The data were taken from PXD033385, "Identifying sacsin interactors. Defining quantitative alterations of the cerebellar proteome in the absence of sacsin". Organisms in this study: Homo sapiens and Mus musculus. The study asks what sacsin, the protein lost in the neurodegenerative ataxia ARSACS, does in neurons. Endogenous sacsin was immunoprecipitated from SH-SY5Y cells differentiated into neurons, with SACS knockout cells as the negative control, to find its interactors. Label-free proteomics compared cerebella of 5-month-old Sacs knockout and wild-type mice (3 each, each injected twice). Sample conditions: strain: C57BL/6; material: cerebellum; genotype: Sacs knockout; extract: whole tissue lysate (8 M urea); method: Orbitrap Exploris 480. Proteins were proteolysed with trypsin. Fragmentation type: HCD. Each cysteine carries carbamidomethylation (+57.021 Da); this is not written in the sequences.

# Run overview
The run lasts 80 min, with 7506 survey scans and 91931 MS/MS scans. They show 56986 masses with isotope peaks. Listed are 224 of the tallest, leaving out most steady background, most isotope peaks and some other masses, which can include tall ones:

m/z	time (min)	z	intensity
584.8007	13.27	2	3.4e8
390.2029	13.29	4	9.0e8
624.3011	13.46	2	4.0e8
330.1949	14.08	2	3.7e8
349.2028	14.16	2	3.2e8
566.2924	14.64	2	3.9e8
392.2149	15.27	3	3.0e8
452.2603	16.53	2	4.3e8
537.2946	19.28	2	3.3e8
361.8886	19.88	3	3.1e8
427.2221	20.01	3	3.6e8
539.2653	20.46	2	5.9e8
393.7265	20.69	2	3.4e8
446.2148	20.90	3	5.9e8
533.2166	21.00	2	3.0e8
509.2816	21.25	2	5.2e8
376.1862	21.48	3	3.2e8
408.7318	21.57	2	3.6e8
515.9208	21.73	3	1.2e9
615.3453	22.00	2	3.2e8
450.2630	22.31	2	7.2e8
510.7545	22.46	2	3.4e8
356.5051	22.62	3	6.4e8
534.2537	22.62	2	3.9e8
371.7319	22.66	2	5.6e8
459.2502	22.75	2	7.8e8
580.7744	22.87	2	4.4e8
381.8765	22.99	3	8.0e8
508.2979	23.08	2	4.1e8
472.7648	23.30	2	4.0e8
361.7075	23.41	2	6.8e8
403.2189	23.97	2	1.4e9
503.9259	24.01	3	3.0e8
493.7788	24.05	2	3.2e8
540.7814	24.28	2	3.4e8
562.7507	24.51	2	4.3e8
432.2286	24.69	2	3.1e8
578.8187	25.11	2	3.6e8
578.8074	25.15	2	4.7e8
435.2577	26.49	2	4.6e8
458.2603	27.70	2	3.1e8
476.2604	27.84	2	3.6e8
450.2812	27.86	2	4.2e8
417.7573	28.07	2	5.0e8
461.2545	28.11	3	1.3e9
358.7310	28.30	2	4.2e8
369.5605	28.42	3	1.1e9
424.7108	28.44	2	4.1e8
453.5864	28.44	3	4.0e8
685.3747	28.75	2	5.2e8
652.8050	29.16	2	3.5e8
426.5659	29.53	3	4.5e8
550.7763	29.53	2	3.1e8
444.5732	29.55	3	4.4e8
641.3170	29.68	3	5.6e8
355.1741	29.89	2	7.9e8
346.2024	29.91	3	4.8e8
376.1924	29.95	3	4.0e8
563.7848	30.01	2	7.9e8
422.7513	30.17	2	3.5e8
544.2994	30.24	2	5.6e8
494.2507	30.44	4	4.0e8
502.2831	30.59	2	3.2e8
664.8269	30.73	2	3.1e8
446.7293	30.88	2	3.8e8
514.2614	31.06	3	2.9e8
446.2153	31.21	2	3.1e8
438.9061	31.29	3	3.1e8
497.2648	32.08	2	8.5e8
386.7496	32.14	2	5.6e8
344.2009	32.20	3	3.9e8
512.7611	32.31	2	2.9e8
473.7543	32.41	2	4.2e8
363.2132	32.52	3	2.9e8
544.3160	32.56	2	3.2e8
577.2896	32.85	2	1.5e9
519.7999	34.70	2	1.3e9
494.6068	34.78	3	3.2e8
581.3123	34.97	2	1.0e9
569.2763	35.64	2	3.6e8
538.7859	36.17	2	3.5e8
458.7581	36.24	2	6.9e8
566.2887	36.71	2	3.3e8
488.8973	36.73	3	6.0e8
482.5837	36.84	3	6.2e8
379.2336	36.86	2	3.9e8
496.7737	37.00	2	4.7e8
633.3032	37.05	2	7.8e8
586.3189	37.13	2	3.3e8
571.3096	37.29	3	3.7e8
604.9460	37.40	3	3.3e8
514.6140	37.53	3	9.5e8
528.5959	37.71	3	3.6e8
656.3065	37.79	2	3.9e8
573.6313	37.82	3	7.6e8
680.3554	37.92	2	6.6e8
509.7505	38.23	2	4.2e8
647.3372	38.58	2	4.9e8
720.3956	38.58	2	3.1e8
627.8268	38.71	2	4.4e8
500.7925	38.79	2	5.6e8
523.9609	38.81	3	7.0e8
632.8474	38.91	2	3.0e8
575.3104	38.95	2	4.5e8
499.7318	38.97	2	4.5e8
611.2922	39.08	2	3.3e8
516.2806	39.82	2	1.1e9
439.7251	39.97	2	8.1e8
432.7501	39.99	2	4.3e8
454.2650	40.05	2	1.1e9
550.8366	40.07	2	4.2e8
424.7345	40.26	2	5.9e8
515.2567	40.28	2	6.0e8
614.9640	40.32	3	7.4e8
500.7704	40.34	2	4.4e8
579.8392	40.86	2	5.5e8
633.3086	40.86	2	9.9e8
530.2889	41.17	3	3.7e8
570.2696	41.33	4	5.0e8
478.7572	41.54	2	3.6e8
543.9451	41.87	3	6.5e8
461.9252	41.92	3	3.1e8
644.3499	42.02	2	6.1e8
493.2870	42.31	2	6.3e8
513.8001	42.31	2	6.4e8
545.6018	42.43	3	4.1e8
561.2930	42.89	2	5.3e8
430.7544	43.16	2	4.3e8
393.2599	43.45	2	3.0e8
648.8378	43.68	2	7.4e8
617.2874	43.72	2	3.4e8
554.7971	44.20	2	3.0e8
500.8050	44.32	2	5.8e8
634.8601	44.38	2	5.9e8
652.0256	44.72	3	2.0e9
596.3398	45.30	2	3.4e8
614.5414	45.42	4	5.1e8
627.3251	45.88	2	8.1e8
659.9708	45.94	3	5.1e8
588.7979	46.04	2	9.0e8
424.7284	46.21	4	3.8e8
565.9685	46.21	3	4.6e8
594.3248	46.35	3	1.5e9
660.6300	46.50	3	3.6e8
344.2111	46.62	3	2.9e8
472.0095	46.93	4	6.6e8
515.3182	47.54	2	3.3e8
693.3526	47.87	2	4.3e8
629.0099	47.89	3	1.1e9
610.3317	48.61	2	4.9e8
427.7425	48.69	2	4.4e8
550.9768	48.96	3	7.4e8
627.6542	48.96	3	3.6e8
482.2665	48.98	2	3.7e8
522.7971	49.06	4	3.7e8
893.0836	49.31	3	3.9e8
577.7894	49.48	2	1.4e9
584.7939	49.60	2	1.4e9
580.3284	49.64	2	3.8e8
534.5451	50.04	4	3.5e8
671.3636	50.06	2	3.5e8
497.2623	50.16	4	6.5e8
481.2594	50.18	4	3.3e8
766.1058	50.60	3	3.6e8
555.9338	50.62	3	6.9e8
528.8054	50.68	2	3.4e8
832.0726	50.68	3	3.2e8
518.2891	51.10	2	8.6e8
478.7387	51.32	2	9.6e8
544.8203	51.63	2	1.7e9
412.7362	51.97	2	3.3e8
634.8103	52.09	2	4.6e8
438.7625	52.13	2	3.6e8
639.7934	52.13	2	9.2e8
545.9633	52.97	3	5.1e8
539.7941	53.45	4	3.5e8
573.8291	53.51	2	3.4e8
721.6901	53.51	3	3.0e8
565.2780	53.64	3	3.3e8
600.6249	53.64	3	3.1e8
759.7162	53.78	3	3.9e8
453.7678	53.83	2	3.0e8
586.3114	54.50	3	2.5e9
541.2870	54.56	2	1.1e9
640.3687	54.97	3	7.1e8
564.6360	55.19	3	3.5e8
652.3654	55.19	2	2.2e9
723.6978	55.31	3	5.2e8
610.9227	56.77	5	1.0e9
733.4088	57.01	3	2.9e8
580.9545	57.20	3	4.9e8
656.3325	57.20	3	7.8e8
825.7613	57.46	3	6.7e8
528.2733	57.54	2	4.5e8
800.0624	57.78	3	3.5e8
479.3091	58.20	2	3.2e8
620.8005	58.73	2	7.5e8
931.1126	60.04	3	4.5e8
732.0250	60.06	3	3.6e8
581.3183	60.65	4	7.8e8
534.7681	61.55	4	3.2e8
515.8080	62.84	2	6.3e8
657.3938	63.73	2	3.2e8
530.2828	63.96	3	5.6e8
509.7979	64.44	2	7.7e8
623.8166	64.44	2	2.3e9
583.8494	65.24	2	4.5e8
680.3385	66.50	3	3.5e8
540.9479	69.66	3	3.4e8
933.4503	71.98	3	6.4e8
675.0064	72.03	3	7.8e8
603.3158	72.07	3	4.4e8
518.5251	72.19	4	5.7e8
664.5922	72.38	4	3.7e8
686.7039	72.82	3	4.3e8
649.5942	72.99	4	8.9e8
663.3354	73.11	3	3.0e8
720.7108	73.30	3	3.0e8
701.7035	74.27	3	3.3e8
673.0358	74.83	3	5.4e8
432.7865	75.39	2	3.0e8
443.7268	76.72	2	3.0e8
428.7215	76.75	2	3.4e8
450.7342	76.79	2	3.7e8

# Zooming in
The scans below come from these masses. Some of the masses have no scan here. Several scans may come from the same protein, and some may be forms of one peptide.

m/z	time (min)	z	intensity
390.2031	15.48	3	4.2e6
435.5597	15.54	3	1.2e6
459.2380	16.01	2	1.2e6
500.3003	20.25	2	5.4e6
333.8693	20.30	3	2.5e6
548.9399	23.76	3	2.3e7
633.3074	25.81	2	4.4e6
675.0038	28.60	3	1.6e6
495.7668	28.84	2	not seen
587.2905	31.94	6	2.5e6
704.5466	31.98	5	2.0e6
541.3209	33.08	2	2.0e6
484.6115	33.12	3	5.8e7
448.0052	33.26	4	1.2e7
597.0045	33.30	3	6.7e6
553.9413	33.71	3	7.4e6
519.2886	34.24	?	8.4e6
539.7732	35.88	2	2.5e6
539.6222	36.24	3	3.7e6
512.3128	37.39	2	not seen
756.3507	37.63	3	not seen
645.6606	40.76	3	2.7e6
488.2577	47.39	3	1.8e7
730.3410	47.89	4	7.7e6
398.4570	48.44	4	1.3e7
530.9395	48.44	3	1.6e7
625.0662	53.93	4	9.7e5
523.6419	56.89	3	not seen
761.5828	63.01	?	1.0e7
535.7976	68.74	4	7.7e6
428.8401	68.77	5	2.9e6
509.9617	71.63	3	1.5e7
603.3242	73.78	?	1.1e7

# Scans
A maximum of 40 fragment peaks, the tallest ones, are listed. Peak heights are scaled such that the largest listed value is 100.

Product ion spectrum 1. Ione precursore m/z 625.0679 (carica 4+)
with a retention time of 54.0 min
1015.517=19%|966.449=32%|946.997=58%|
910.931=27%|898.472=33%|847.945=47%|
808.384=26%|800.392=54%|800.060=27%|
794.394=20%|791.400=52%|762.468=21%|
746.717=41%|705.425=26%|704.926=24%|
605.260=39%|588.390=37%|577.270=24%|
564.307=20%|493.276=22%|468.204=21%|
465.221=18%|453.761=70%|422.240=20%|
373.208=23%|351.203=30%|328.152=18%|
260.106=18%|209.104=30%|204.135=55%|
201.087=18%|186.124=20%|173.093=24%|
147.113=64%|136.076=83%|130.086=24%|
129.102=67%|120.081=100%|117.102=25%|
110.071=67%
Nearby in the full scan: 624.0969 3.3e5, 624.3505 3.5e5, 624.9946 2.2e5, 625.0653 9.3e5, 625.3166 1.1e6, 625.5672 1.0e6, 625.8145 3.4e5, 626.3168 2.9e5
Potential peptides:
#1 VCHAHPTLSEAFREANLAAAFGK [99%]
Source protein: Dihydrolipoyl dehydrogenase, mitochondrial (Dld, O08749)
Assigned peaks: 147.113 y1 | 204.135 y2 | 351.203 y3 | 422.240 y4 | 493.276 y5 | 564.307 y6 | 791.400 y15^2 | 847.945 y16^2 | 898.472 y17^2 | 946.997 y18^2 | 1015.517 y19^2 | 746.717 y21^3 | 800.060 y22^3 | 260.106 b2 | 468.204 b4 | 605.260 b5 | 910.931 b16^2 | 129.102 y1-18 | 130.086 y1-17 | 186.124 y2-18 | 577.270 a5 | 173.093 internal EA-28 | 201.087 internal EA | 209.104 internal HA | 110.071 Imm-H | 120.081 Imm-F | 800.392 y22^3 isotope

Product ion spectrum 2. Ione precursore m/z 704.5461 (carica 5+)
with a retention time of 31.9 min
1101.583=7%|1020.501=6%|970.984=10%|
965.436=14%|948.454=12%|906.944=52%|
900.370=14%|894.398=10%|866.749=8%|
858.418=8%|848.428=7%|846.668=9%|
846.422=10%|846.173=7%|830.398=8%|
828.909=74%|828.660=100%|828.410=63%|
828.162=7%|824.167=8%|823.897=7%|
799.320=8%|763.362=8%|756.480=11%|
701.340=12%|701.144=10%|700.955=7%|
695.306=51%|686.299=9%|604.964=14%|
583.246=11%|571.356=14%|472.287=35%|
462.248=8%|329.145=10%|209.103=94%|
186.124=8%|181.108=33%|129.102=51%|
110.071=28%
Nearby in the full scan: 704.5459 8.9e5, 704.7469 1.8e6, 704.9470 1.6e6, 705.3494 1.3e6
Potential peptides:
#1 HAPGVSKEDAEEQTVKPGPEEAMSEEGKVPLSR [90%]
Source protein: Microtubule-associated protein 1A (Map1a, Q9QYR6)
Assigned peaks: 472.287 y4 | 571.356 y5 | 756.480 y7 | 1101.583 y10 | 858.418 y16^2 | 906.944 y17^2 | 604.964 y17^3 | 970.984 y18^2 | 209.103 b2 | 462.248 b5 | 181.108 a2 | 701.144 p-17^5 | 110.071 Imm-H | 701.340 p-17^5 isotope

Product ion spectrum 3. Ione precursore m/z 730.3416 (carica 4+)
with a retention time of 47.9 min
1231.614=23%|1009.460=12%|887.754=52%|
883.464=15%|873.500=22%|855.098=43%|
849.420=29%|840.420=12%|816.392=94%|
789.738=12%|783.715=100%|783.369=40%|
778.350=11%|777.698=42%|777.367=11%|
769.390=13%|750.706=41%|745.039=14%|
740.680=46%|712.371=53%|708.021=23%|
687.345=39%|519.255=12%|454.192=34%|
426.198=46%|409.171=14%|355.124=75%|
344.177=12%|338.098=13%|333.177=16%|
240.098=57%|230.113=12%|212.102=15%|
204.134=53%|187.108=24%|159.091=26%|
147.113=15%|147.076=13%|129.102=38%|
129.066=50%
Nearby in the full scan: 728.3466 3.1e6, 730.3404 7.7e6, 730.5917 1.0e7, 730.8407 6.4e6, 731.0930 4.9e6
Potential peptides:
#1 EQDVVQGWRETS[Phospho]PTRGEPVPAWEGK [85%]
#2 EQDVVQGWRET[Phospho]SPTRGEPVPAWEGK [10%]
Source protein: Microtubule-associated protein 1A (Map1a, Q9QYR6)
Assigned peaks (top candidate): 147.113 y1 | 204.134 y2 | 333.177 y3 | 519.255 y4 | 687.345 y6 | 344.177 y6^2 | 883.464 y8 | 712.371 y13^2 | 740.680 y19^3 | 783.369 y20^3 | 816.392 y21^3 | 849.420 y22^3 | 887.754 y23^3 | 129.102 y1-18 | 187.108 y2-17 | 769.390 y7-17 | 240.098 b2-18 | 355.124 b3-18 | 454.192 b4-18 | 230.113 a2 | 159.091 Imm-W

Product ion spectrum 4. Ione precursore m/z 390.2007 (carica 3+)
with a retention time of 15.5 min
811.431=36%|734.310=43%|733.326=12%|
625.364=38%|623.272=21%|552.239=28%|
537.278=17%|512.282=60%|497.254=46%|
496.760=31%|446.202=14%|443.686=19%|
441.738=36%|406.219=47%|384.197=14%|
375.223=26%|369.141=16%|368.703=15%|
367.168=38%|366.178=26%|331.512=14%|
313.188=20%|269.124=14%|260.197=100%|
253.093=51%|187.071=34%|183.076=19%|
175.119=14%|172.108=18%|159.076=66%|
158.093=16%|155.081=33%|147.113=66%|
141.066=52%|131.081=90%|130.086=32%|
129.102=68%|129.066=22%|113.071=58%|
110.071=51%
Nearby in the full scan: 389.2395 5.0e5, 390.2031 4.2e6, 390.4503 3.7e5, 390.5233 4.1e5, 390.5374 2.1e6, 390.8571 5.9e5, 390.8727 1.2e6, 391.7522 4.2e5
Potential peptides:
#1 GTQAGEIHDLK [90%]
Source protein: ELKS/Rab6-interacting/CAST family member 1 (Erc1, Q99MI1)
Assigned peaks: 147.113 y1 | 260.197 y2 | 375.223 y3 | 512.282 y4 | 625.364 y5 | 313.188 y5^2 | 811.431 y7 | 406.219 y7^2 | 441.738 y8^2 | 159.076 b2 | 129.102 y1-18 | 130.086 y1-17 | 368.703 y6-18^2 | 496.760 y9-18^2 | 497.254 y9-17^2 | 141.066 b2-18 | 269.124 b3-18 | 446.202 b9-18^2 | 131.081 a2 | 384.197 p-18^3 | 129.066 internal AG | 187.071 internal GE | 253.093 internal HD | 366.178 internal IHD | 110.071 Imm-H

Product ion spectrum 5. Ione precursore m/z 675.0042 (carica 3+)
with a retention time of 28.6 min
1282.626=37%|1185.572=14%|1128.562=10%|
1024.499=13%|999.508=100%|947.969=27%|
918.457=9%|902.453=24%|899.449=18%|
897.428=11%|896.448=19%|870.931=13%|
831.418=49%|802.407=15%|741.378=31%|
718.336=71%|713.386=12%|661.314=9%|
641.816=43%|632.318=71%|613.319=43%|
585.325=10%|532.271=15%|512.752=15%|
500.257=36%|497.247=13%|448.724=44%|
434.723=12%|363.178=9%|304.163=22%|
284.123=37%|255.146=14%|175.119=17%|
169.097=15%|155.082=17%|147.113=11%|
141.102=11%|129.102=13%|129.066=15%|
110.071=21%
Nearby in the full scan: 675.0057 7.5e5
Potential peptides:
#1 GAPGHALHPGEPALGEVEER [99%]
Source protein: Microtubule-associated protein 1A (Map1a, Q9QYR6)
Assigned peaks: 175.119 y1 | 304.163 y2 | 532.271 y4 | 661.314 y5 | 718.336 y6 | 831.418 y7 | 902.453 y8 | 999.508 y9 | 500.257 y9^2 | 1128.562 y10 | 1185.572 y11 | 1282.626 y12 | 641.816 y12^2 | 802.407 y15^2 | 870.931 y16^2 | 899.449 y17^2 | 947.969 y18^2 | 632.318 y18^3 | 129.066 b2 | 741.378 b8 | 1024.499 b11 | 512.752 b11^2 | 713.386 a8 | 141.102 internal AP-28 | 155.082 internal PG | 169.097 internal AP | 284.123 internal PGE | 363.178 internal APGH | 613.319 internal PGHALH | 110.071 Imm-H

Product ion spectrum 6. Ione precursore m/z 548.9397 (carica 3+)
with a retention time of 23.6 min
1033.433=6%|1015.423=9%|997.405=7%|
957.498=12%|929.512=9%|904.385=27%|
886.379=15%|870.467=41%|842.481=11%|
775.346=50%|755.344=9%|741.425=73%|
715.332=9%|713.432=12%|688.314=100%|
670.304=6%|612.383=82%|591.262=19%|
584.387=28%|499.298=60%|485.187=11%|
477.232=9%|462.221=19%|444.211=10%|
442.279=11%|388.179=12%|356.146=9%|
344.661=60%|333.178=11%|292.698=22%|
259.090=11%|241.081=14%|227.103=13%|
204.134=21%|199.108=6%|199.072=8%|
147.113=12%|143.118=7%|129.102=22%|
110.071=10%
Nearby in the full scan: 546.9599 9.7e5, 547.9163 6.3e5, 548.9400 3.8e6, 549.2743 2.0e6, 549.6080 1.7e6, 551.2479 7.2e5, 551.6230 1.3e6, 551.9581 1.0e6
Potential peptides:
#1 TRALGLEESPEEEGK [99%]
Source protein: Microtubule-associated protein 1A (Map1a, Q9QYR6)
Assigned peaks: 147.113 y1 | 204.134 y2 | 333.178 y3 | 462.221 y4 | 591.262 y5 | 688.314 y6 | 344.661 y6^2 | 775.346 y7 | 388.179 y7^2 | 904.385 y8 | 1033.433 y9 | 442.279 b4 | 499.298 b5 | 612.383 b6 | 741.425 b7 | 870.467 b8 | 957.498 b9 | 129.102 y1-18 | 444.211 y4-18 | 670.304 y6-18 | 886.379 y8-18 | 1015.423 y9-18 | 584.387 a6 | 713.432 a7 | 199.108 internal PE-28 | 227.103 internal PE | 241.081 internal EE-18 | 259.090 internal EE | 356.146 internal PEE | 485.187 internal PEEE

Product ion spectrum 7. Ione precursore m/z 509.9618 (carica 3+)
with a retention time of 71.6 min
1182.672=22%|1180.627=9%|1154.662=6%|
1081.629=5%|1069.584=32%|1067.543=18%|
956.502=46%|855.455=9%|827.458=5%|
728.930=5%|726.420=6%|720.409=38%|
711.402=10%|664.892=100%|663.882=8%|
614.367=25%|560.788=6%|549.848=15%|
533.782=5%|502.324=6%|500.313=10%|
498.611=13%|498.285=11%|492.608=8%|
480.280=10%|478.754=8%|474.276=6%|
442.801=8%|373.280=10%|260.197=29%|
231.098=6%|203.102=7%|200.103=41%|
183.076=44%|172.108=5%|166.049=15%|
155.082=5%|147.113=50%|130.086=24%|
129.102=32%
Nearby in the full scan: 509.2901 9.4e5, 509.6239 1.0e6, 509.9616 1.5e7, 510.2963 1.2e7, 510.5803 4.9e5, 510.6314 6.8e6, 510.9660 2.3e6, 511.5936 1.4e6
Potential peptides:
#1 AQTEVDRLLEILK [99%]
Source protein: ELKS/Rab6-interacting/CAST family member 1 (Erc1, Q99MI1)
Assigned peaks: 147.113 y1 | 260.197 y2 | 373.280 y3 | 502.324 y4 | 442.801 y7^2 | 500.313 y8^2 | 549.848 y9^2 | 614.367 y10^2 | 664.892 y11^2 | 200.103 b2 | 129.102 y1-18 | 130.086 y1-17 | 720.409 y12-17^2 | 183.076 b2-17 | 172.108 a2 | 203.102 internal TE-28 | 231.098 internal TE

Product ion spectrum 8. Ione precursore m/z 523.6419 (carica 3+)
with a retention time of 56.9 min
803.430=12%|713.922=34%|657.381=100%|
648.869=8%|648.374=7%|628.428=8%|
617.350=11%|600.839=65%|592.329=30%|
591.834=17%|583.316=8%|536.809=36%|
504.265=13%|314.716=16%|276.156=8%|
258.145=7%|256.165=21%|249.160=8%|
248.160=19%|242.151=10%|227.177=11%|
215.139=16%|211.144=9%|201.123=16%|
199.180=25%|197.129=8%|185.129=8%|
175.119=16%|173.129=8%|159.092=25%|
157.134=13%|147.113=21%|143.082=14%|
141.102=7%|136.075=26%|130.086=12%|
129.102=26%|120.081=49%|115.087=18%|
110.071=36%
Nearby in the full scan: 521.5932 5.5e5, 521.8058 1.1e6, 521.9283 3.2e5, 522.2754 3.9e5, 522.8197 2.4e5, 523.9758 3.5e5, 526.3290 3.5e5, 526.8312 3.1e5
Potential peptides:
#1 AAILQTEVDALRLR [90%]
Source protein: ELKS/Rab6-interacting/CAST family member 1 (Erc1, Q99MI1) (or a close relative)
Assigned peaks: 175.119 y1 | 628.428 y5 | 314.716 y5^2 | 536.809 y9^2 | 600.839 y10^2 | 657.381 y11^2 | 713.922 y12^2 | 143.082 b2 | 256.165 b3 | 591.834 y10-18^2 | 592.329 y10-17^2 | 648.374 y11-18^2 | 648.869 y11-17^2 | 115.087 a2 | 157.134 internal AI-28 | 185.129 internal AI | 199.180 internal IL-28 | 227.177 internal IL | 242.151 internal LQ

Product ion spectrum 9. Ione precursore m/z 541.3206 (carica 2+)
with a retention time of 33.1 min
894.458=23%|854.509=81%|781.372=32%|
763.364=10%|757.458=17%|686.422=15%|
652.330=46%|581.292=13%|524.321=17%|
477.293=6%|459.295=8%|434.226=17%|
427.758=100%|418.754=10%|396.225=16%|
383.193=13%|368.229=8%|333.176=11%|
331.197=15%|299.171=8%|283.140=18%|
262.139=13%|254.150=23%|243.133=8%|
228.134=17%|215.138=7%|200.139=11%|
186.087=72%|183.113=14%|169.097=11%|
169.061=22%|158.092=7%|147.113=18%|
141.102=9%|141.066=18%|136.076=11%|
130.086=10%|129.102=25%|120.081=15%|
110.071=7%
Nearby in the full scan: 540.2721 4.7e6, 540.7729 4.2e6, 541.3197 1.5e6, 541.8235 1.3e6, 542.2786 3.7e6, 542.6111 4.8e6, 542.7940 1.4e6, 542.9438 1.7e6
Potential peptides:
#1 GAVPANLKPSK [99%]
Source protein: Microtubule-associated protein 1A (Map1a, Q9QYR6)
Assigned peaks: 147.113 y1 | 331.197 y3 | 459.295 y4 | 686.422 y6 | 757.458 y7 | 854.509 y8 | 427.758 y8^2 | 477.293 y9^2 | 228.134 b3 | 396.225 b5 | 129.102 y1-18 | 130.086 y1-17 | 418.754 y8-18^2 | 200.139 a3 | 368.229 a5 | 141.102 internal PA-28 | 158.092 internal AN-28 | 169.097 internal PA | 186.087 internal AN | 283.140 internal PAN | 299.171 internal ANL | 524.321 internal PANLK

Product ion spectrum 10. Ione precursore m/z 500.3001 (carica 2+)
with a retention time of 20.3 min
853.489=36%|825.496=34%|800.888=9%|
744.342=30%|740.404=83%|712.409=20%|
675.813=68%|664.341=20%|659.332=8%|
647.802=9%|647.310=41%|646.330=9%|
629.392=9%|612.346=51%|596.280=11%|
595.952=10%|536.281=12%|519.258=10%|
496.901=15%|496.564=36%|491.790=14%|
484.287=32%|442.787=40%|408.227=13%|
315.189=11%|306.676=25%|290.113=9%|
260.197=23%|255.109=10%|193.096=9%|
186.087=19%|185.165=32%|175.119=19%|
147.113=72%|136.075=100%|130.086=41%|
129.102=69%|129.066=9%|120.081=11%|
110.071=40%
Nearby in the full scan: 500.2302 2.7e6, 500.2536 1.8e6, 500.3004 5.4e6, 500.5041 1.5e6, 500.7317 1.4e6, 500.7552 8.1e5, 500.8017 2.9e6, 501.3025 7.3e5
Potential peptides:
#1 DRLVQQLK [95%]
Source protein: ELKS/Rab6-interacting/CAST family member 1 (Erc1, Q99MI1)
Assigned peaks: 147.113 y1 | 260.197 y2 | 442.787 y7^2 | 484.287 b4 | 612.346 b5 | 306.676 b5^2 | 740.404 b6 | 853.489 b7 | 129.102 y1-18 | 130.086 y1-17 | 255.109 b2-17 | 712.409 a6 | 825.496 a7 | 491.790 p-17^2

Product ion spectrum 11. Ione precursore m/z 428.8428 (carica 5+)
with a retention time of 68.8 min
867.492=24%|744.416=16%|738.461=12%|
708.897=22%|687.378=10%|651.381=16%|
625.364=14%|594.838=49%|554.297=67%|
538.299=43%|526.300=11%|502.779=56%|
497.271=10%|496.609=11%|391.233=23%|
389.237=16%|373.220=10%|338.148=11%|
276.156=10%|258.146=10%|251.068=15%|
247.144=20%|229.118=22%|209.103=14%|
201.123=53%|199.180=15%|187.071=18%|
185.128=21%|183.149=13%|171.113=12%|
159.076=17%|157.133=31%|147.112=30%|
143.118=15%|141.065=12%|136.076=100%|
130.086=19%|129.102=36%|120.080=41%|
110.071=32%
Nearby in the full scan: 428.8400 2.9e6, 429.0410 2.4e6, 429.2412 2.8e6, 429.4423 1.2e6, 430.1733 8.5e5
Potential peptides:
#1 KYVYVADILAHEIHVLEK [99%]
Source protein: Serum paraoxonase/arylesterase 2 (Pon2, Q62086)
Assigned peaks: 147.112 y1 | 276.156 y2 | 389.237 y3 | 625.364 y5 | 738.461 y6 | 867.492 y7 | 502.779 y8^2 | 538.299 y9^2 | 594.838 y10^2 | 651.381 y11^2 | 708.897 y12^2 | 744.416 y13^2 | 496.609 y13^3 | 391.233 b3 | 554.297 b4 | 129.102 y1-18 | 130.086 y1-17 | 258.146 y2-18 | 373.220 b3-18 | 526.300 a4 | 143.118 internal VA-28 | 157.133 internal LA-28 | 159.076 internal AD-28 | 171.113 internal VA | 185.128 internal LA | 187.071 internal AD | 201.123 internal DI-28 | 209.103 internal AH | 229.118 internal DI | 338.148 internal AHE | 110.071 Imm-H | 136.076 Imm-Y

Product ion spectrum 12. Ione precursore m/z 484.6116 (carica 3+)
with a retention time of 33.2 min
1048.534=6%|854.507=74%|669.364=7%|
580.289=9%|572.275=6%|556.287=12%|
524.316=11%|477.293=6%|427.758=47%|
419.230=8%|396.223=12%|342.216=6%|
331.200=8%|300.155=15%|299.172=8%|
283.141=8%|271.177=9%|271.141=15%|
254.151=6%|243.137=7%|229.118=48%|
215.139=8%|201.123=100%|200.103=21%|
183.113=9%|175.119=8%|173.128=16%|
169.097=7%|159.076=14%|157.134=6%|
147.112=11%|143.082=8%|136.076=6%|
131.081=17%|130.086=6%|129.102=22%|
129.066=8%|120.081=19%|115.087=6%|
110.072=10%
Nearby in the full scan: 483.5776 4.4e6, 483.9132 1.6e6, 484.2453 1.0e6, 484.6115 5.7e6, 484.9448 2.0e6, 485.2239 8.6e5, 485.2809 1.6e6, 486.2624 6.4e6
Compared with scan 9, this peptide measures about 370.19 Da heavier. The peaks in common include scan 9's y1, y3, y8, y8^2 and y9^2.
Potential peptides:
#1 DLAAGAVPANLKPSK [90%]
Source protein: Microtubule-associated protein 1A (Map1a, Q9QYR6)
Assigned peaks: 147.112 y1 | 331.200 y3 | 854.507 y8 | 427.758 y8^2 | 477.293 y9^2 | 229.118 b2 | 300.155 b3 | 129.102 y1-18 | 130.086 y1-17 | 201.123 a2 | 115.087 internal AA-28 | 129.066 internal AG | 143.082 internal AA | 169.097 internal PA | 200.103 internal AAG | 271.141 internal AAGA | 283.141 internal PAN | 299.172 internal ANL | 396.223 internal PANL | 524.316 internal PANLK

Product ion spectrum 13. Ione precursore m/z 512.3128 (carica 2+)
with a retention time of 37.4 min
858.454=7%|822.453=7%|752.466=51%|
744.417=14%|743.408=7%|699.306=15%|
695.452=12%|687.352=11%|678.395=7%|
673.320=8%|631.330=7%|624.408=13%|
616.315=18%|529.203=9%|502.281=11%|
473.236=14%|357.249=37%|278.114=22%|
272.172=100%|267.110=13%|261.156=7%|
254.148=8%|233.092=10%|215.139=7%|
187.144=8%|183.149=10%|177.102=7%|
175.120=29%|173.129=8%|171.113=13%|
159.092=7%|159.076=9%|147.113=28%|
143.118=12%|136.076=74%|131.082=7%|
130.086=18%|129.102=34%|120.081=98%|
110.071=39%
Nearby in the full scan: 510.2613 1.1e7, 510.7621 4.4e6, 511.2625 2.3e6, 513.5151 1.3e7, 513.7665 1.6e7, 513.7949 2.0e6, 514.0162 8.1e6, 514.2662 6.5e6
Potential peptides:
#1 GTIGAGPIPIK [99%]
Source protein: Protein MTSS 1 (Mtss1, Q8R1S4)
Assigned peaks: 147.113 y1 | 357.249 y3 | 624.408 y6 | 695.452 y7 | 752.466 y8 | 159.076 b2 | 129.102 y1-18 | 130.086 y1-17 | 254.148 b3-18 | 131.082 a2

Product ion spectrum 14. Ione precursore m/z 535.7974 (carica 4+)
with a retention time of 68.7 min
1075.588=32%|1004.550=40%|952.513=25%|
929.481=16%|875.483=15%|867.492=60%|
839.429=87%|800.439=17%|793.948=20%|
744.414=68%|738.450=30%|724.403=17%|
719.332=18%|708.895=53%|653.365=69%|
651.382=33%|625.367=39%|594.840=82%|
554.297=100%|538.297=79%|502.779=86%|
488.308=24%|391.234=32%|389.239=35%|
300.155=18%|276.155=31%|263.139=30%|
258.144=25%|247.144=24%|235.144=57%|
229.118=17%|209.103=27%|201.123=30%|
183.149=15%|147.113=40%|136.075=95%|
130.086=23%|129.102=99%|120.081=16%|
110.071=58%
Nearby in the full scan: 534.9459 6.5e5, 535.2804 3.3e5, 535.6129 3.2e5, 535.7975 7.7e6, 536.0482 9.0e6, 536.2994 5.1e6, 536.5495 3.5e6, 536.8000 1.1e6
The same neutral mass as scan 11, at another charge and at about the same time. The peaks in common include that scan's y6, y7, y8^2, y9^2, y10^2, y11^2, y12^2 and y13^2.
Potential peptides:
#1 KYVYVADILAHEIHVLEK [99%]
Source protein: Serum paraoxonase/arylesterase 2 (Pon2, Q62086)
Assigned peaks: 147.113 y1 | 276.155 y2 | 389.239 y3 | 488.308 y4 | 625.367 y5 | 738.450 y6 | 867.492 y7 | 1004.550 y8 | 502.779 y8^2 | 1075.588 y9 | 538.297 y9^2 | 594.840 y10^2 | 651.382 y11^2 | 708.895 y12^2 | 744.414 y13^2 | 793.948 y14^2 | 875.483 y15^2 | 391.234 b3 | 554.297 b4 | 653.365 b5 | 724.403 b6 | 839.429 b7 | 952.513 b8 | 129.102 y1-18 | 130.086 y1-17 | 258.144 y2-18 | 201.123 internal DI-28 | 209.103 internal AH | 229.118 internal DI | 235.144 internal YV-28 | 263.139 internal YV | 300.155 internal ADI | 110.071 Imm-H | 136.075 Imm-Y

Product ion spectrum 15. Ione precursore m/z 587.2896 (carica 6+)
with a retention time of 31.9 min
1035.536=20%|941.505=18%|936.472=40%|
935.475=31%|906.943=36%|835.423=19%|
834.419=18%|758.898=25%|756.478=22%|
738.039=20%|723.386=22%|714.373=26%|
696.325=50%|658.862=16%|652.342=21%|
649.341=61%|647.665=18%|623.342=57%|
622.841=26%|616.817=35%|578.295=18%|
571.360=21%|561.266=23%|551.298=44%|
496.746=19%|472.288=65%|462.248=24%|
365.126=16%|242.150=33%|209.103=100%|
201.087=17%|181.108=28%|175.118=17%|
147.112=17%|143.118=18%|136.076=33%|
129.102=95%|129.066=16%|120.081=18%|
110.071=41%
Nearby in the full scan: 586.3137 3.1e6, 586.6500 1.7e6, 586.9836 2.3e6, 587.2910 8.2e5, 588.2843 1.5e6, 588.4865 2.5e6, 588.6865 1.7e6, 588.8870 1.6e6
Same neutral mass as scan 2, in a different charge state and at about the same time. Shared peaks include that scan's b2, b5, y4, y5, y7 and y17^2.
Potential peptides:
#1 HAPGVSKEDAEEQTVKPGPEEAMSEEGKVPLSR [90%]
Source protein: Microtubule-associated protein 1A (Map1a, Q9QYR6)
Assigned peaks: 175.118 y1 | 472.288 y4 | 571.360 y5 | 756.478 y7 | 551.298 y10^2 | 616.817 y11^2 | 652.342 y12^2 | 906.943 y17^2 | 647.665 y18^3 | 714.373 y20^3 | 209.103 b2 | 462.248 b5 | 496.746 b10^2 | 561.266 b11^2 | 181.108 a2 | 201.087 internal AE | 110.071 Imm-H
Likely interfering peptide: AGLAEAPLVTGQPGPGHGK, charge 3, m/z 586.31; its peaks: 129.066 b2 | 147.112 y1 | 242.150 b3 | 649.341 y7 | 834.419 y9 | 935.475 y10

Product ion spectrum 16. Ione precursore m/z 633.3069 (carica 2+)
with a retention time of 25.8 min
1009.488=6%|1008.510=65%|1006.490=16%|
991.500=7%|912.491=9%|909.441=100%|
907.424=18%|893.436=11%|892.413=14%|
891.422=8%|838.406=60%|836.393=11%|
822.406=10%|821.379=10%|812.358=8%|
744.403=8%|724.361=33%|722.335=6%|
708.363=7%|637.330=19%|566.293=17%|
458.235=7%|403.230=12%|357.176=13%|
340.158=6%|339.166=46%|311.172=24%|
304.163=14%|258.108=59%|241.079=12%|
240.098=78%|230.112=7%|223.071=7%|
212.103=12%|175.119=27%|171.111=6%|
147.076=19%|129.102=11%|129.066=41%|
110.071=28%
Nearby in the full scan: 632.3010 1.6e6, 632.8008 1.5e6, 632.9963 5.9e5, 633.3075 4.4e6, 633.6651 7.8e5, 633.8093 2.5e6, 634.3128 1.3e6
Potential peptides:
#1 EQVNSM[Oxidation]VDISK [90%]
Source protein: Intermediate conductance calcium-activated potassium channel protein 4 (Kcnn4, O89109)
Assigned peaks: 708.363 y6 | 909.441 y8 | 1008.510 y9 | 258.108 b2 | 357.176 b3 | 129.102 y1-18 | 891.422 y8-18 | 892.413 y8-17 | 240.098 b2-18 | 241.079 b2-17 | 339.166 b3-18 | 230.112 a2

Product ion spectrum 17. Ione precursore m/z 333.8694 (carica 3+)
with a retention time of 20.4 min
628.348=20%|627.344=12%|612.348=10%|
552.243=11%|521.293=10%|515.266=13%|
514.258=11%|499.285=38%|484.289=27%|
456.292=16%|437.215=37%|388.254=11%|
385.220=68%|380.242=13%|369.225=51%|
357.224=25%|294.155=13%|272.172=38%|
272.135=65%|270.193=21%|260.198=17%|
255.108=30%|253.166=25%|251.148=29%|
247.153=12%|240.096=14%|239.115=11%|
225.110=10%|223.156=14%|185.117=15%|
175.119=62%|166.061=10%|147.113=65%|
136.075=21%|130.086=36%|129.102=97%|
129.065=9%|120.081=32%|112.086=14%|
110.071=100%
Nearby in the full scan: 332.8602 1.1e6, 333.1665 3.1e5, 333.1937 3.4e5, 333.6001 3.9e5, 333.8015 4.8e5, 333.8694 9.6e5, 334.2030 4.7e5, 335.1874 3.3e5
Same neutral mass as scan 10, in a different charge state and at about the same time. Shared peaks include that scan's b4, b5, y1 and y2.
Potential peptides:
#1 DRLVQQLK [99%]
Source protein: ELKS/Rab6-interacting/CAST family member 1 (Erc1, Q99MI1)
Assigned peaks: 147.113 y1 | 260.198 y2 | 388.254 y3 | 272.135 b2 | 385.220 b3 | 484.289 b4 | 612.348 b5 | 129.102 y1-18 | 130.086 y1-17 | 499.285 y4-17 | 255.108 b2-17 | 357.224 a3 | 456.292 a4 | 112.086 Imm-R-17

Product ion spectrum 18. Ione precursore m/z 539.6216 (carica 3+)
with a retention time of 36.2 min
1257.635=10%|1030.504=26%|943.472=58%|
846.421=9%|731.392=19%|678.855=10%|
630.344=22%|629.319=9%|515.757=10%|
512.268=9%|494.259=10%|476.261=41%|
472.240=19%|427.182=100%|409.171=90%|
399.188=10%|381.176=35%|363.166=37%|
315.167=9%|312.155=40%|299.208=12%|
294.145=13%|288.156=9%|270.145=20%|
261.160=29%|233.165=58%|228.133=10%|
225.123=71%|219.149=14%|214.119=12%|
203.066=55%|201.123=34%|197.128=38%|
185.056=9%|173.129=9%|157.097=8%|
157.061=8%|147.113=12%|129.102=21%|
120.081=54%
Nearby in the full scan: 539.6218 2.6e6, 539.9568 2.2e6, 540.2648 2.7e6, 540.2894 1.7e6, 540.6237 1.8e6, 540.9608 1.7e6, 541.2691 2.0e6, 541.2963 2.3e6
Potential peptides:
#1 IFVGGLNPEATEEKI [30%]
Source protein: Heterogeneous nuclear ribonucleoprotein A/B (Hnrnpab, Q99020), if the peptide is right
Assigned peaks: 1030.504 y9 | 515.757 y9^2 | 1257.635 y12 | 629.319 y12^2 | 678.855 y13^2 | 261.160 b2 | 233.165 a2 | 120.081 Imm-F

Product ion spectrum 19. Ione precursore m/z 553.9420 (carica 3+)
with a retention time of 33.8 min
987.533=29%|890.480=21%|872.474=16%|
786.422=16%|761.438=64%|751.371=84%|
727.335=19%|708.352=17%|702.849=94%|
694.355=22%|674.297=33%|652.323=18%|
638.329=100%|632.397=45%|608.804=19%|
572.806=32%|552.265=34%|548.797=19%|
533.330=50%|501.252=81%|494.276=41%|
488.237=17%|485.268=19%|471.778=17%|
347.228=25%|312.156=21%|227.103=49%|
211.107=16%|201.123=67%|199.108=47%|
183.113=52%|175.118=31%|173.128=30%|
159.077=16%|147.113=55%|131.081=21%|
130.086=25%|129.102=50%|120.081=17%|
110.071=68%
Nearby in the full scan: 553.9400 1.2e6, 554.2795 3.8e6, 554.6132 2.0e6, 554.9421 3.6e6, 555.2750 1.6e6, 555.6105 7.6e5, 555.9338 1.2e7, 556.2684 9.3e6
Potential peptides:
#1 ASPEMSDRIQQLER [90%]
Source protein: ELKS/Rab6-interacting/CAST family member 1 (Erc1, Q99MI1)
Assigned peaks: 175.118 y1 | 471.778 y7^2 | 572.806 y9^2 | 638.329 y10^2 | 702.849 y11^2 | 751.371 y12^2 | 501.252 y12^3 | 159.077 b2 | 131.081 a2

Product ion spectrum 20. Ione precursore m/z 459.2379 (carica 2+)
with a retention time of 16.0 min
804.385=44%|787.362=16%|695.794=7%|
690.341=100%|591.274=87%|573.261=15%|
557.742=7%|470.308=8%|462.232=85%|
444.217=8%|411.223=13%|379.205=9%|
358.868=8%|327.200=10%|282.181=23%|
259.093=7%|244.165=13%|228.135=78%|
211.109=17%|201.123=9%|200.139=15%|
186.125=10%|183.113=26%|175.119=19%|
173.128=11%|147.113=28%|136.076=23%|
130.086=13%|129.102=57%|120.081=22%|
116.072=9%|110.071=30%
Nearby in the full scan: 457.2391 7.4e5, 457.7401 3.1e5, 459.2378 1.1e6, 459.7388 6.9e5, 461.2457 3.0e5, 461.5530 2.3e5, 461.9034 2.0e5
Potential peptides:
#1 LNVEGTER [99%]
Source protein: Disintegrin and metalloproteinase domain-containing protein 11 (Adam11, Q9R1V4)
Assigned peaks: 175.119 y1 | 462.232 y4 | 591.274 y5 | 690.341 y6 | 804.385 y7 | 228.135 b2 | 327.200 b3 | 444.217 y4-18 | 573.261 y5-18 | 787.362 y7-17 | 211.109 b2-17 | 200.139 a2

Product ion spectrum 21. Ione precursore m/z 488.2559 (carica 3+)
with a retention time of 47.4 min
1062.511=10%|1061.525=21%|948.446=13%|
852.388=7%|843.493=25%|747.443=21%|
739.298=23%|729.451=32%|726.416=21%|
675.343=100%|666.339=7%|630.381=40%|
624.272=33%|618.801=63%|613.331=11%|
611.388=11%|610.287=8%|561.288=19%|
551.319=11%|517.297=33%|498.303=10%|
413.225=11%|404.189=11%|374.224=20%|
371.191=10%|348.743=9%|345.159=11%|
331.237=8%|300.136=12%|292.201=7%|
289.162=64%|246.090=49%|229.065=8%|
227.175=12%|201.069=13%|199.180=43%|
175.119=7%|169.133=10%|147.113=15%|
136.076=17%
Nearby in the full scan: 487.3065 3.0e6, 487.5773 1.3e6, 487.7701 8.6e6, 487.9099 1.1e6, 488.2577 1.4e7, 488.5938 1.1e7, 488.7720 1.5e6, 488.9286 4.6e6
Potential peptides:
#1 ILDRLLDGYDNR [90%]
Source protein: Gamma-aminobutyric acid receptor subunit alpha-1 (Gabra1, P62812) (or a close relative)
Assigned peaks: 175.119 y1 | 289.162 y2 | 404.189 y3 | 624.272 y5 | 739.298 y6 | 852.388 y7 | 561.288 y9^2 | 618.801 y10^2 | 675.343 y11^2 | 227.175 b2 | 498.303 b4 | 611.388 b5 | 948.446 y8-17 | 610.287 y10-17^2 | 666.339 y11-18^2 | 199.180 a2 | 136.076 Imm-Y
Likely interfering peptide: MNVLADALK, charge 2, m/z 487.77; its peaks: 147.113 y1 | 246.090 b2 | 345.159 b3 | 517.297 y5 | 630.381 y6 | 729.451 y7 | 843.493 y8

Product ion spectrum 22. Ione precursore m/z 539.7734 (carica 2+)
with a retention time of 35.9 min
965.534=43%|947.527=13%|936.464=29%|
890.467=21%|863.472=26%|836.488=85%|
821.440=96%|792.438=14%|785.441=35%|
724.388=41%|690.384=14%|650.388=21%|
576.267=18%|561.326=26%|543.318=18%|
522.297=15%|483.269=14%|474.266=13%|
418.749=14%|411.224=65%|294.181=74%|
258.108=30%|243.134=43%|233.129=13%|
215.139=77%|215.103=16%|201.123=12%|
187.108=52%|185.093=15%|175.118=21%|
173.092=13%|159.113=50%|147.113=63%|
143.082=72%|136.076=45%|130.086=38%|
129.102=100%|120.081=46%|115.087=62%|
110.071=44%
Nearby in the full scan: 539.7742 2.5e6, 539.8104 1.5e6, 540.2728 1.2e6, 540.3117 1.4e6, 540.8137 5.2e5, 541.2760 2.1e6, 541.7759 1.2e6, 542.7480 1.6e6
Potential peptides:
#1 AADPYSDLVK [99%]
Source protein: Metal transporter CNNM1 (Cnnm1, Q0GA42)
Assigned peaks: 147.113 y1 | 561.326 y5 | 724.388 y6 | 821.440 y7 | 411.224 y7^2 | 936.464 y8 | 143.082 b2 | 258.108 b3 | 129.102 y1-18 | 130.086 y1-17 | 543.318 y5-18 | 115.087 a2 | 576.267 internal PYSDL | 136.076 Imm-Y
Likely interfering peptide: IESVKLDFK, charge 2, m/z 539.81; its peaks: 243.134 b2 | 294.181 y2 | 650.388 y5 | 785.441 b7 | 836.488 y7 | 965.534 y8

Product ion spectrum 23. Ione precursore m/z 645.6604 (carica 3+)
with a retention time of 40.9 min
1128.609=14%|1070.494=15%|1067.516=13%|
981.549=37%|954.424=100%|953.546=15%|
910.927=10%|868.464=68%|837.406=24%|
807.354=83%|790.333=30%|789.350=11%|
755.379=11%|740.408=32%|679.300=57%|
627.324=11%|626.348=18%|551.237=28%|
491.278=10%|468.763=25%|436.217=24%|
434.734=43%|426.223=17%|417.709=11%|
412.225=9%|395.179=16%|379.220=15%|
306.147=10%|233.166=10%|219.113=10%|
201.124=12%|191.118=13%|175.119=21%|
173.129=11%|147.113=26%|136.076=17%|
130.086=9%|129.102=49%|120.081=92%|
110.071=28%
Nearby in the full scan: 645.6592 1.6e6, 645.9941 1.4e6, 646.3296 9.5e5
Potential peptides:
#1 IQRDLNQLFQQDSSSR [99%]
Source protein: ELKS/Rab6-interacting/CAST family member 1 (Erc1, Q99MI1)
Assigned peaks: 175.119 y1 | 436.217 y4 | 551.237 y5 | 679.300 y6 | 807.354 y7 | 954.424 y8 | 1067.516 y9 | 740.408 b6 | 868.464 b7 | 434.734 b7^2 | 981.549 b8 | 491.278 b8^2 | 1128.609 b9 | 837.406 b14^2 | 789.350 y7-18 | 790.333 y7-17 | 395.179 y7-18^2 | 191.118 b3-17^2 | 426.223 b7-17^2 | 953.546 a8 | 120.081 Imm-F

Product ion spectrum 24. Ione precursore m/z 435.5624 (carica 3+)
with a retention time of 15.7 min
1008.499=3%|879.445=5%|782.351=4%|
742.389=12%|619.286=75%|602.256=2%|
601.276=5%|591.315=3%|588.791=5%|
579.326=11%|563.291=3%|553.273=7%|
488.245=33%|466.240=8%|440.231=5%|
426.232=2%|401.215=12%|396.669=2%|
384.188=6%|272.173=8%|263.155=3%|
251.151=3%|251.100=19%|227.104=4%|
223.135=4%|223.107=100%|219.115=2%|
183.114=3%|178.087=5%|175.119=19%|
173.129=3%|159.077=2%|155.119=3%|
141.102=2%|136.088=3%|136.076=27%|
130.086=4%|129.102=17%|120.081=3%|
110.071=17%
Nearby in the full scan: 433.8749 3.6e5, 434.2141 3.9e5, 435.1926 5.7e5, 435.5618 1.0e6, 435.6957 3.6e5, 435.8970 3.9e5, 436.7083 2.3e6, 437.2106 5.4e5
Potential peptides:
#1 KAPEHYLYQR [99%]
Source protein: Metal transporter CNNM1 (Cnnm1, Q0GA42)
Assigned peaks: 175.119 y1 | 466.240 y3 | 579.326 y4 | 742.389 y5 | 879.445 y6 | 440.231 y6^2 | 1008.499 y7 | 553.273 y8^2 | 588.791 y9^2 | 426.232 b4 | 563.291 b5 | 183.114 b2-17 | 110.071 Imm-H | 136.076 Imm-Y

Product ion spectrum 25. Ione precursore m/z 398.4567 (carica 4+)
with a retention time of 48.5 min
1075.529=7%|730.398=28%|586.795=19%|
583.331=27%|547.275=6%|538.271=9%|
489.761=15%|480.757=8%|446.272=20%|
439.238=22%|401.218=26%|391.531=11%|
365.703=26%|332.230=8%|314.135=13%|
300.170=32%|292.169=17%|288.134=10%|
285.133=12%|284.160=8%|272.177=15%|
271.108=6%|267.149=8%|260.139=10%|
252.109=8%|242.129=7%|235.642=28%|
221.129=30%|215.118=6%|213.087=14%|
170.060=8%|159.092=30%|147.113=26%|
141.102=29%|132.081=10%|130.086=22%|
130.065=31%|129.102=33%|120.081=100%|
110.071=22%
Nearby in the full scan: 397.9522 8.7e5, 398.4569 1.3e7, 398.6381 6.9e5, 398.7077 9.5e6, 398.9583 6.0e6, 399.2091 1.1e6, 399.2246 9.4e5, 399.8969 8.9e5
Potential peptides:
#1 IWTPDTFFHNGKK [99%]
Source protein: Gamma-aminobutyric acid receptor subunit alpha-1 (Gabra1, P62812) (or a close relative)
Assigned peaks: 147.113 y1 | 332.230 y3 | 446.272 y4 | 583.331 y5 | 292.169 y5^2 | 730.398 y6 | 365.703 y6^2 | 439.238 y7^2 | 489.761 y8^2 | 547.275 y9^2 | 300.170 b2 | 401.218 b3 | 129.102 y1-18 | 130.086 y1-17 | 480.757 y8-18^2 | 1075.529 y9-18 | 538.271 y9-18^2 | 586.795 y10-18^2 | 272.177 a2 | 213.087 internal PD | 252.109 internal HN | 260.139 internal WT-28 | 285.133 internal FH | 288.134 internal WT | 314.135 internal TPD | 110.071 Imm-H | 120.081 Imm-F | 159.092 Imm-W

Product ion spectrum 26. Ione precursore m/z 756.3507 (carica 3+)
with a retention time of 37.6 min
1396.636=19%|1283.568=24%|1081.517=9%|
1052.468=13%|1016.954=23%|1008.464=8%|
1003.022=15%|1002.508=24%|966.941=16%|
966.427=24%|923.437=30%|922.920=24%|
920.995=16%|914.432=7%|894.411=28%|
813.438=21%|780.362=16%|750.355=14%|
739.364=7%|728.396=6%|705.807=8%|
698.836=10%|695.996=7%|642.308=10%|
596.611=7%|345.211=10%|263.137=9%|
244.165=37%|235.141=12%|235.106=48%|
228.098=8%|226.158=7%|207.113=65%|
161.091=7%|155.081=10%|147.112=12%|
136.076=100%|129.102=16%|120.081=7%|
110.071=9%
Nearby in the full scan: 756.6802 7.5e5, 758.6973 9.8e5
Potential peptides:
#1 YATSGPMYLSDHENVGAETPK [99%]
Source protein: ELKS/Rab6-interacting/CAST family member 1 (Erc1, Q99MI1)
Assigned peaks: 147.112 y1 | 244.165 y2 | 345.211 y3 | 1081.517 y10 | 1283.568 y12 | 1396.636 y13 | 698.836 y13^2 | 780.362 y14^2 | 894.411 y16^2 | 922.920 y17^2 | 966.427 y18^2 | 1016.954 y19^2 | 1052.468 y20^2 | 235.106 b2 | 129.102 y1-18 | 1008.464 y19-17^2 | 207.113 a2 | 750.355 p-18^3 | 155.081 internal GP | 110.071 Imm-H | 136.076 Imm-Y

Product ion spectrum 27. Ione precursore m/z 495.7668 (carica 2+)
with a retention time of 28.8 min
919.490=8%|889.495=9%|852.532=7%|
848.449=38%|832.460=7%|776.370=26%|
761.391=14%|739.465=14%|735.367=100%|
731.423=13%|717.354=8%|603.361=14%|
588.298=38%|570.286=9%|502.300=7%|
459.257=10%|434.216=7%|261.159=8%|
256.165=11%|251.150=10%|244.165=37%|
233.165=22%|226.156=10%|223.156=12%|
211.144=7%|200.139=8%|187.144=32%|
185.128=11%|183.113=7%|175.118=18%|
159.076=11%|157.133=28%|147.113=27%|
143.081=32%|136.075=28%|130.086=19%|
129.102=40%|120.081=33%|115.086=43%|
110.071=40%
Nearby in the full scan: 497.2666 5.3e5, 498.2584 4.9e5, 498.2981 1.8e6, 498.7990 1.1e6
Potential peptides:
#1 AALFENTPK [99%]
Source protein: Phosphorylase b kinase gamma catalytic chain, skeletal muscle/heart isoform (Phkg1, P07934)
Assigned peaks: 147.113 y1 | 244.165 y2 | 459.257 y4 | 588.298 y5 | 735.367 y6 | 848.449 y7 | 919.490 y8 | 143.081 b2 | 256.165 b3 | 129.102 y1-18 | 130.086 y1-17 | 226.156 y2-18 | 570.286 y5-18 | 717.354 y6-18 | 115.086 a2 | 157.133 internal AL-28 | 185.128 internal AL | 233.165 internal LF-28 | 261.159 internal LF | 120.081 Imm-F

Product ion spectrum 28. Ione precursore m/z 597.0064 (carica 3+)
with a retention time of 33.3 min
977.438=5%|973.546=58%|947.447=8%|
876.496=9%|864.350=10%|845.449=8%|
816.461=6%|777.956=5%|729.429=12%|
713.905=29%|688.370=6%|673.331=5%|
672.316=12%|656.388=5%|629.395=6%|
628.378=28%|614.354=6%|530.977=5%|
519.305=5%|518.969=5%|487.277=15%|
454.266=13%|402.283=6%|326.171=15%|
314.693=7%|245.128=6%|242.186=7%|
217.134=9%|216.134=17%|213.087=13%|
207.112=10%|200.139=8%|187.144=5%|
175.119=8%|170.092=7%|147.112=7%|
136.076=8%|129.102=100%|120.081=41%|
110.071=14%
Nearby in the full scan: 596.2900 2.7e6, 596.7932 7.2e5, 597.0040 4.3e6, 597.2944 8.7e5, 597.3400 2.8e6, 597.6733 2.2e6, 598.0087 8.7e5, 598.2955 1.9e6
Potential peptides:
#1 FSKPDLKPFTPEVRK [99%]
Source protein: Microtubule-associated protein 1A (Map1a, Q9QYR6)
Assigned peaks: 147.112 y1 | 402.283 y3 | 628.378 y5 | 314.693 y5^2 | 729.429 y6 | 876.496 y7 | 973.546 y8 | 487.277 y8^2 | 713.905 y12^2 | 777.956 y13^2 | 518.969 y13^3 | 688.370 b6 | 816.461 b7 | 129.102 y1-18 | 207.112 a2 | 213.087 internal PD | 216.134 internal SK | 217.134 internal PF-28 | 242.186 internal LK | 245.128 internal PF | 326.171 internal PDL | 454.266 internal KPDL | 120.081 Imm-F | 519.305 y13^3 isotope

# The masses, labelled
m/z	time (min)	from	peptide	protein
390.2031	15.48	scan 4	GTQAGEIHDLK	Erc1
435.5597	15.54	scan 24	KAPEHYLYQR	Cnnm1
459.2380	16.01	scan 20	LNVEGTER	Adam11
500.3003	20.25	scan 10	DRLVQQLK	Erc1
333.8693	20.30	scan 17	DRLVQQLK	Erc1
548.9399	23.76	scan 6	TRALGLEESPEEEGK	Map1a
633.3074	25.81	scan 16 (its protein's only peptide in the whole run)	EQVNSM[Oxidation]VDISK	Kcnn4 (rests on one peptide)
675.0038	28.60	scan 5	GAPGHALHPGEPALGEVEER	Map1a
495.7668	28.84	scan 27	AALFENTPK	Phkg1
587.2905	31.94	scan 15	HAPGVSKEDAEEQTVKPGPEEAMSEEGKVPLSR	Map1a
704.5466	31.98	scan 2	HAPGVSKEDAEEQTVKPGPEEAMSEEGKVPLSR	Map1a
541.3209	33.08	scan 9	GAVPANLKPSK	Map1a
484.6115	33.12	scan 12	DLAAGAVPANLKPSK	Map1a
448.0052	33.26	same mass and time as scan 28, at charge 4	FSKPDLKPFTPEVRK	Map1a
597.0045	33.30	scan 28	FSKPDLKPFTPEVRK	Map1a
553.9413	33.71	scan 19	ASPEMSDRIQQLER	Erc1
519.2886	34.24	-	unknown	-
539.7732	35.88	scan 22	AADPYSDLVK	Cnnm1
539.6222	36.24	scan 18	IFVGGLNPEATEEKI (only a guess)	Hnrnpab, if the peptide is right
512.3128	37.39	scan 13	GTIGAGPIPIK	Mtss1
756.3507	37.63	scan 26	YATSGPMYLSDHENVGAETPK	Erc1
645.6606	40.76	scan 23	IQRDLNQLFQQDSSSR	Erc1
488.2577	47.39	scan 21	ILDRLLDGYDNR	Gabra1 (or a close relative)
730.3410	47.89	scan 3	EQDVVQGWRETS[Phospho]PTRGEPVPAWEGK (site uncertain)	Map1a
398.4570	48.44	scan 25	IWTPDTFFHNGKK	Gabra1 (or a close relative)
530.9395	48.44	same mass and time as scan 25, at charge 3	IWTPDTFFHNGKK	Gabra1 (or a close relative)
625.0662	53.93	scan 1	VCHAHPTLSEAFREANLAAAFGK	Dld
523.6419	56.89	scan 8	AAILQTEVDALRLR	Erc1 (or a close relative)
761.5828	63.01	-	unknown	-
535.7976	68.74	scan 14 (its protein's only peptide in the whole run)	KYVYVADILAHEIHVLEK	Pon2 (rests on one peptide)
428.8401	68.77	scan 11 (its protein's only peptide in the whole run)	KYVYVADILAHEIHVLEK	Pon2 (rests on one peptide)
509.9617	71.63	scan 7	AQTEVDRLLEILK	Erc1
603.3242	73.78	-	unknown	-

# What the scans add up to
- Scans 2, 3, 5, 6, 9, 12, 15 and 28: 7 peptides of Microtubule-associated protein 1A (Map1a, Q9QYR6). These scans cover residues 298-312, 459-473, 959-978, 1029-1061, 1598-1612 and 1623-1647 of its 2776 residues.
- Scans 4, 7, 8, 10, 17, 19, 23 and 26: 7 peptides of ELKS/Rab6-interacting/CAST family member 1 (Erc1, Q99MI1). These scans cover residues 66-86, 238-253, 517-530, 553-563, 729-742, 754-766 and 970-977 of its 1120 residues. 1 of the peptides could also come from a close relative.
- Scans 21 and 25: 2 peptides of Gamma-aminobutyric acid receptor subunit alpha-1 (Gabra1, P62812). These scans cover residues 44-55 and 120-132 of its 455 residues. Each could also come from a close relative.
- Scans 22 and 24: 2 peptides of Metal transporter CNNM1 (Cnnm1, Q0GA42). These scans cover residues 403-412 and 655-664 of its 951 residues.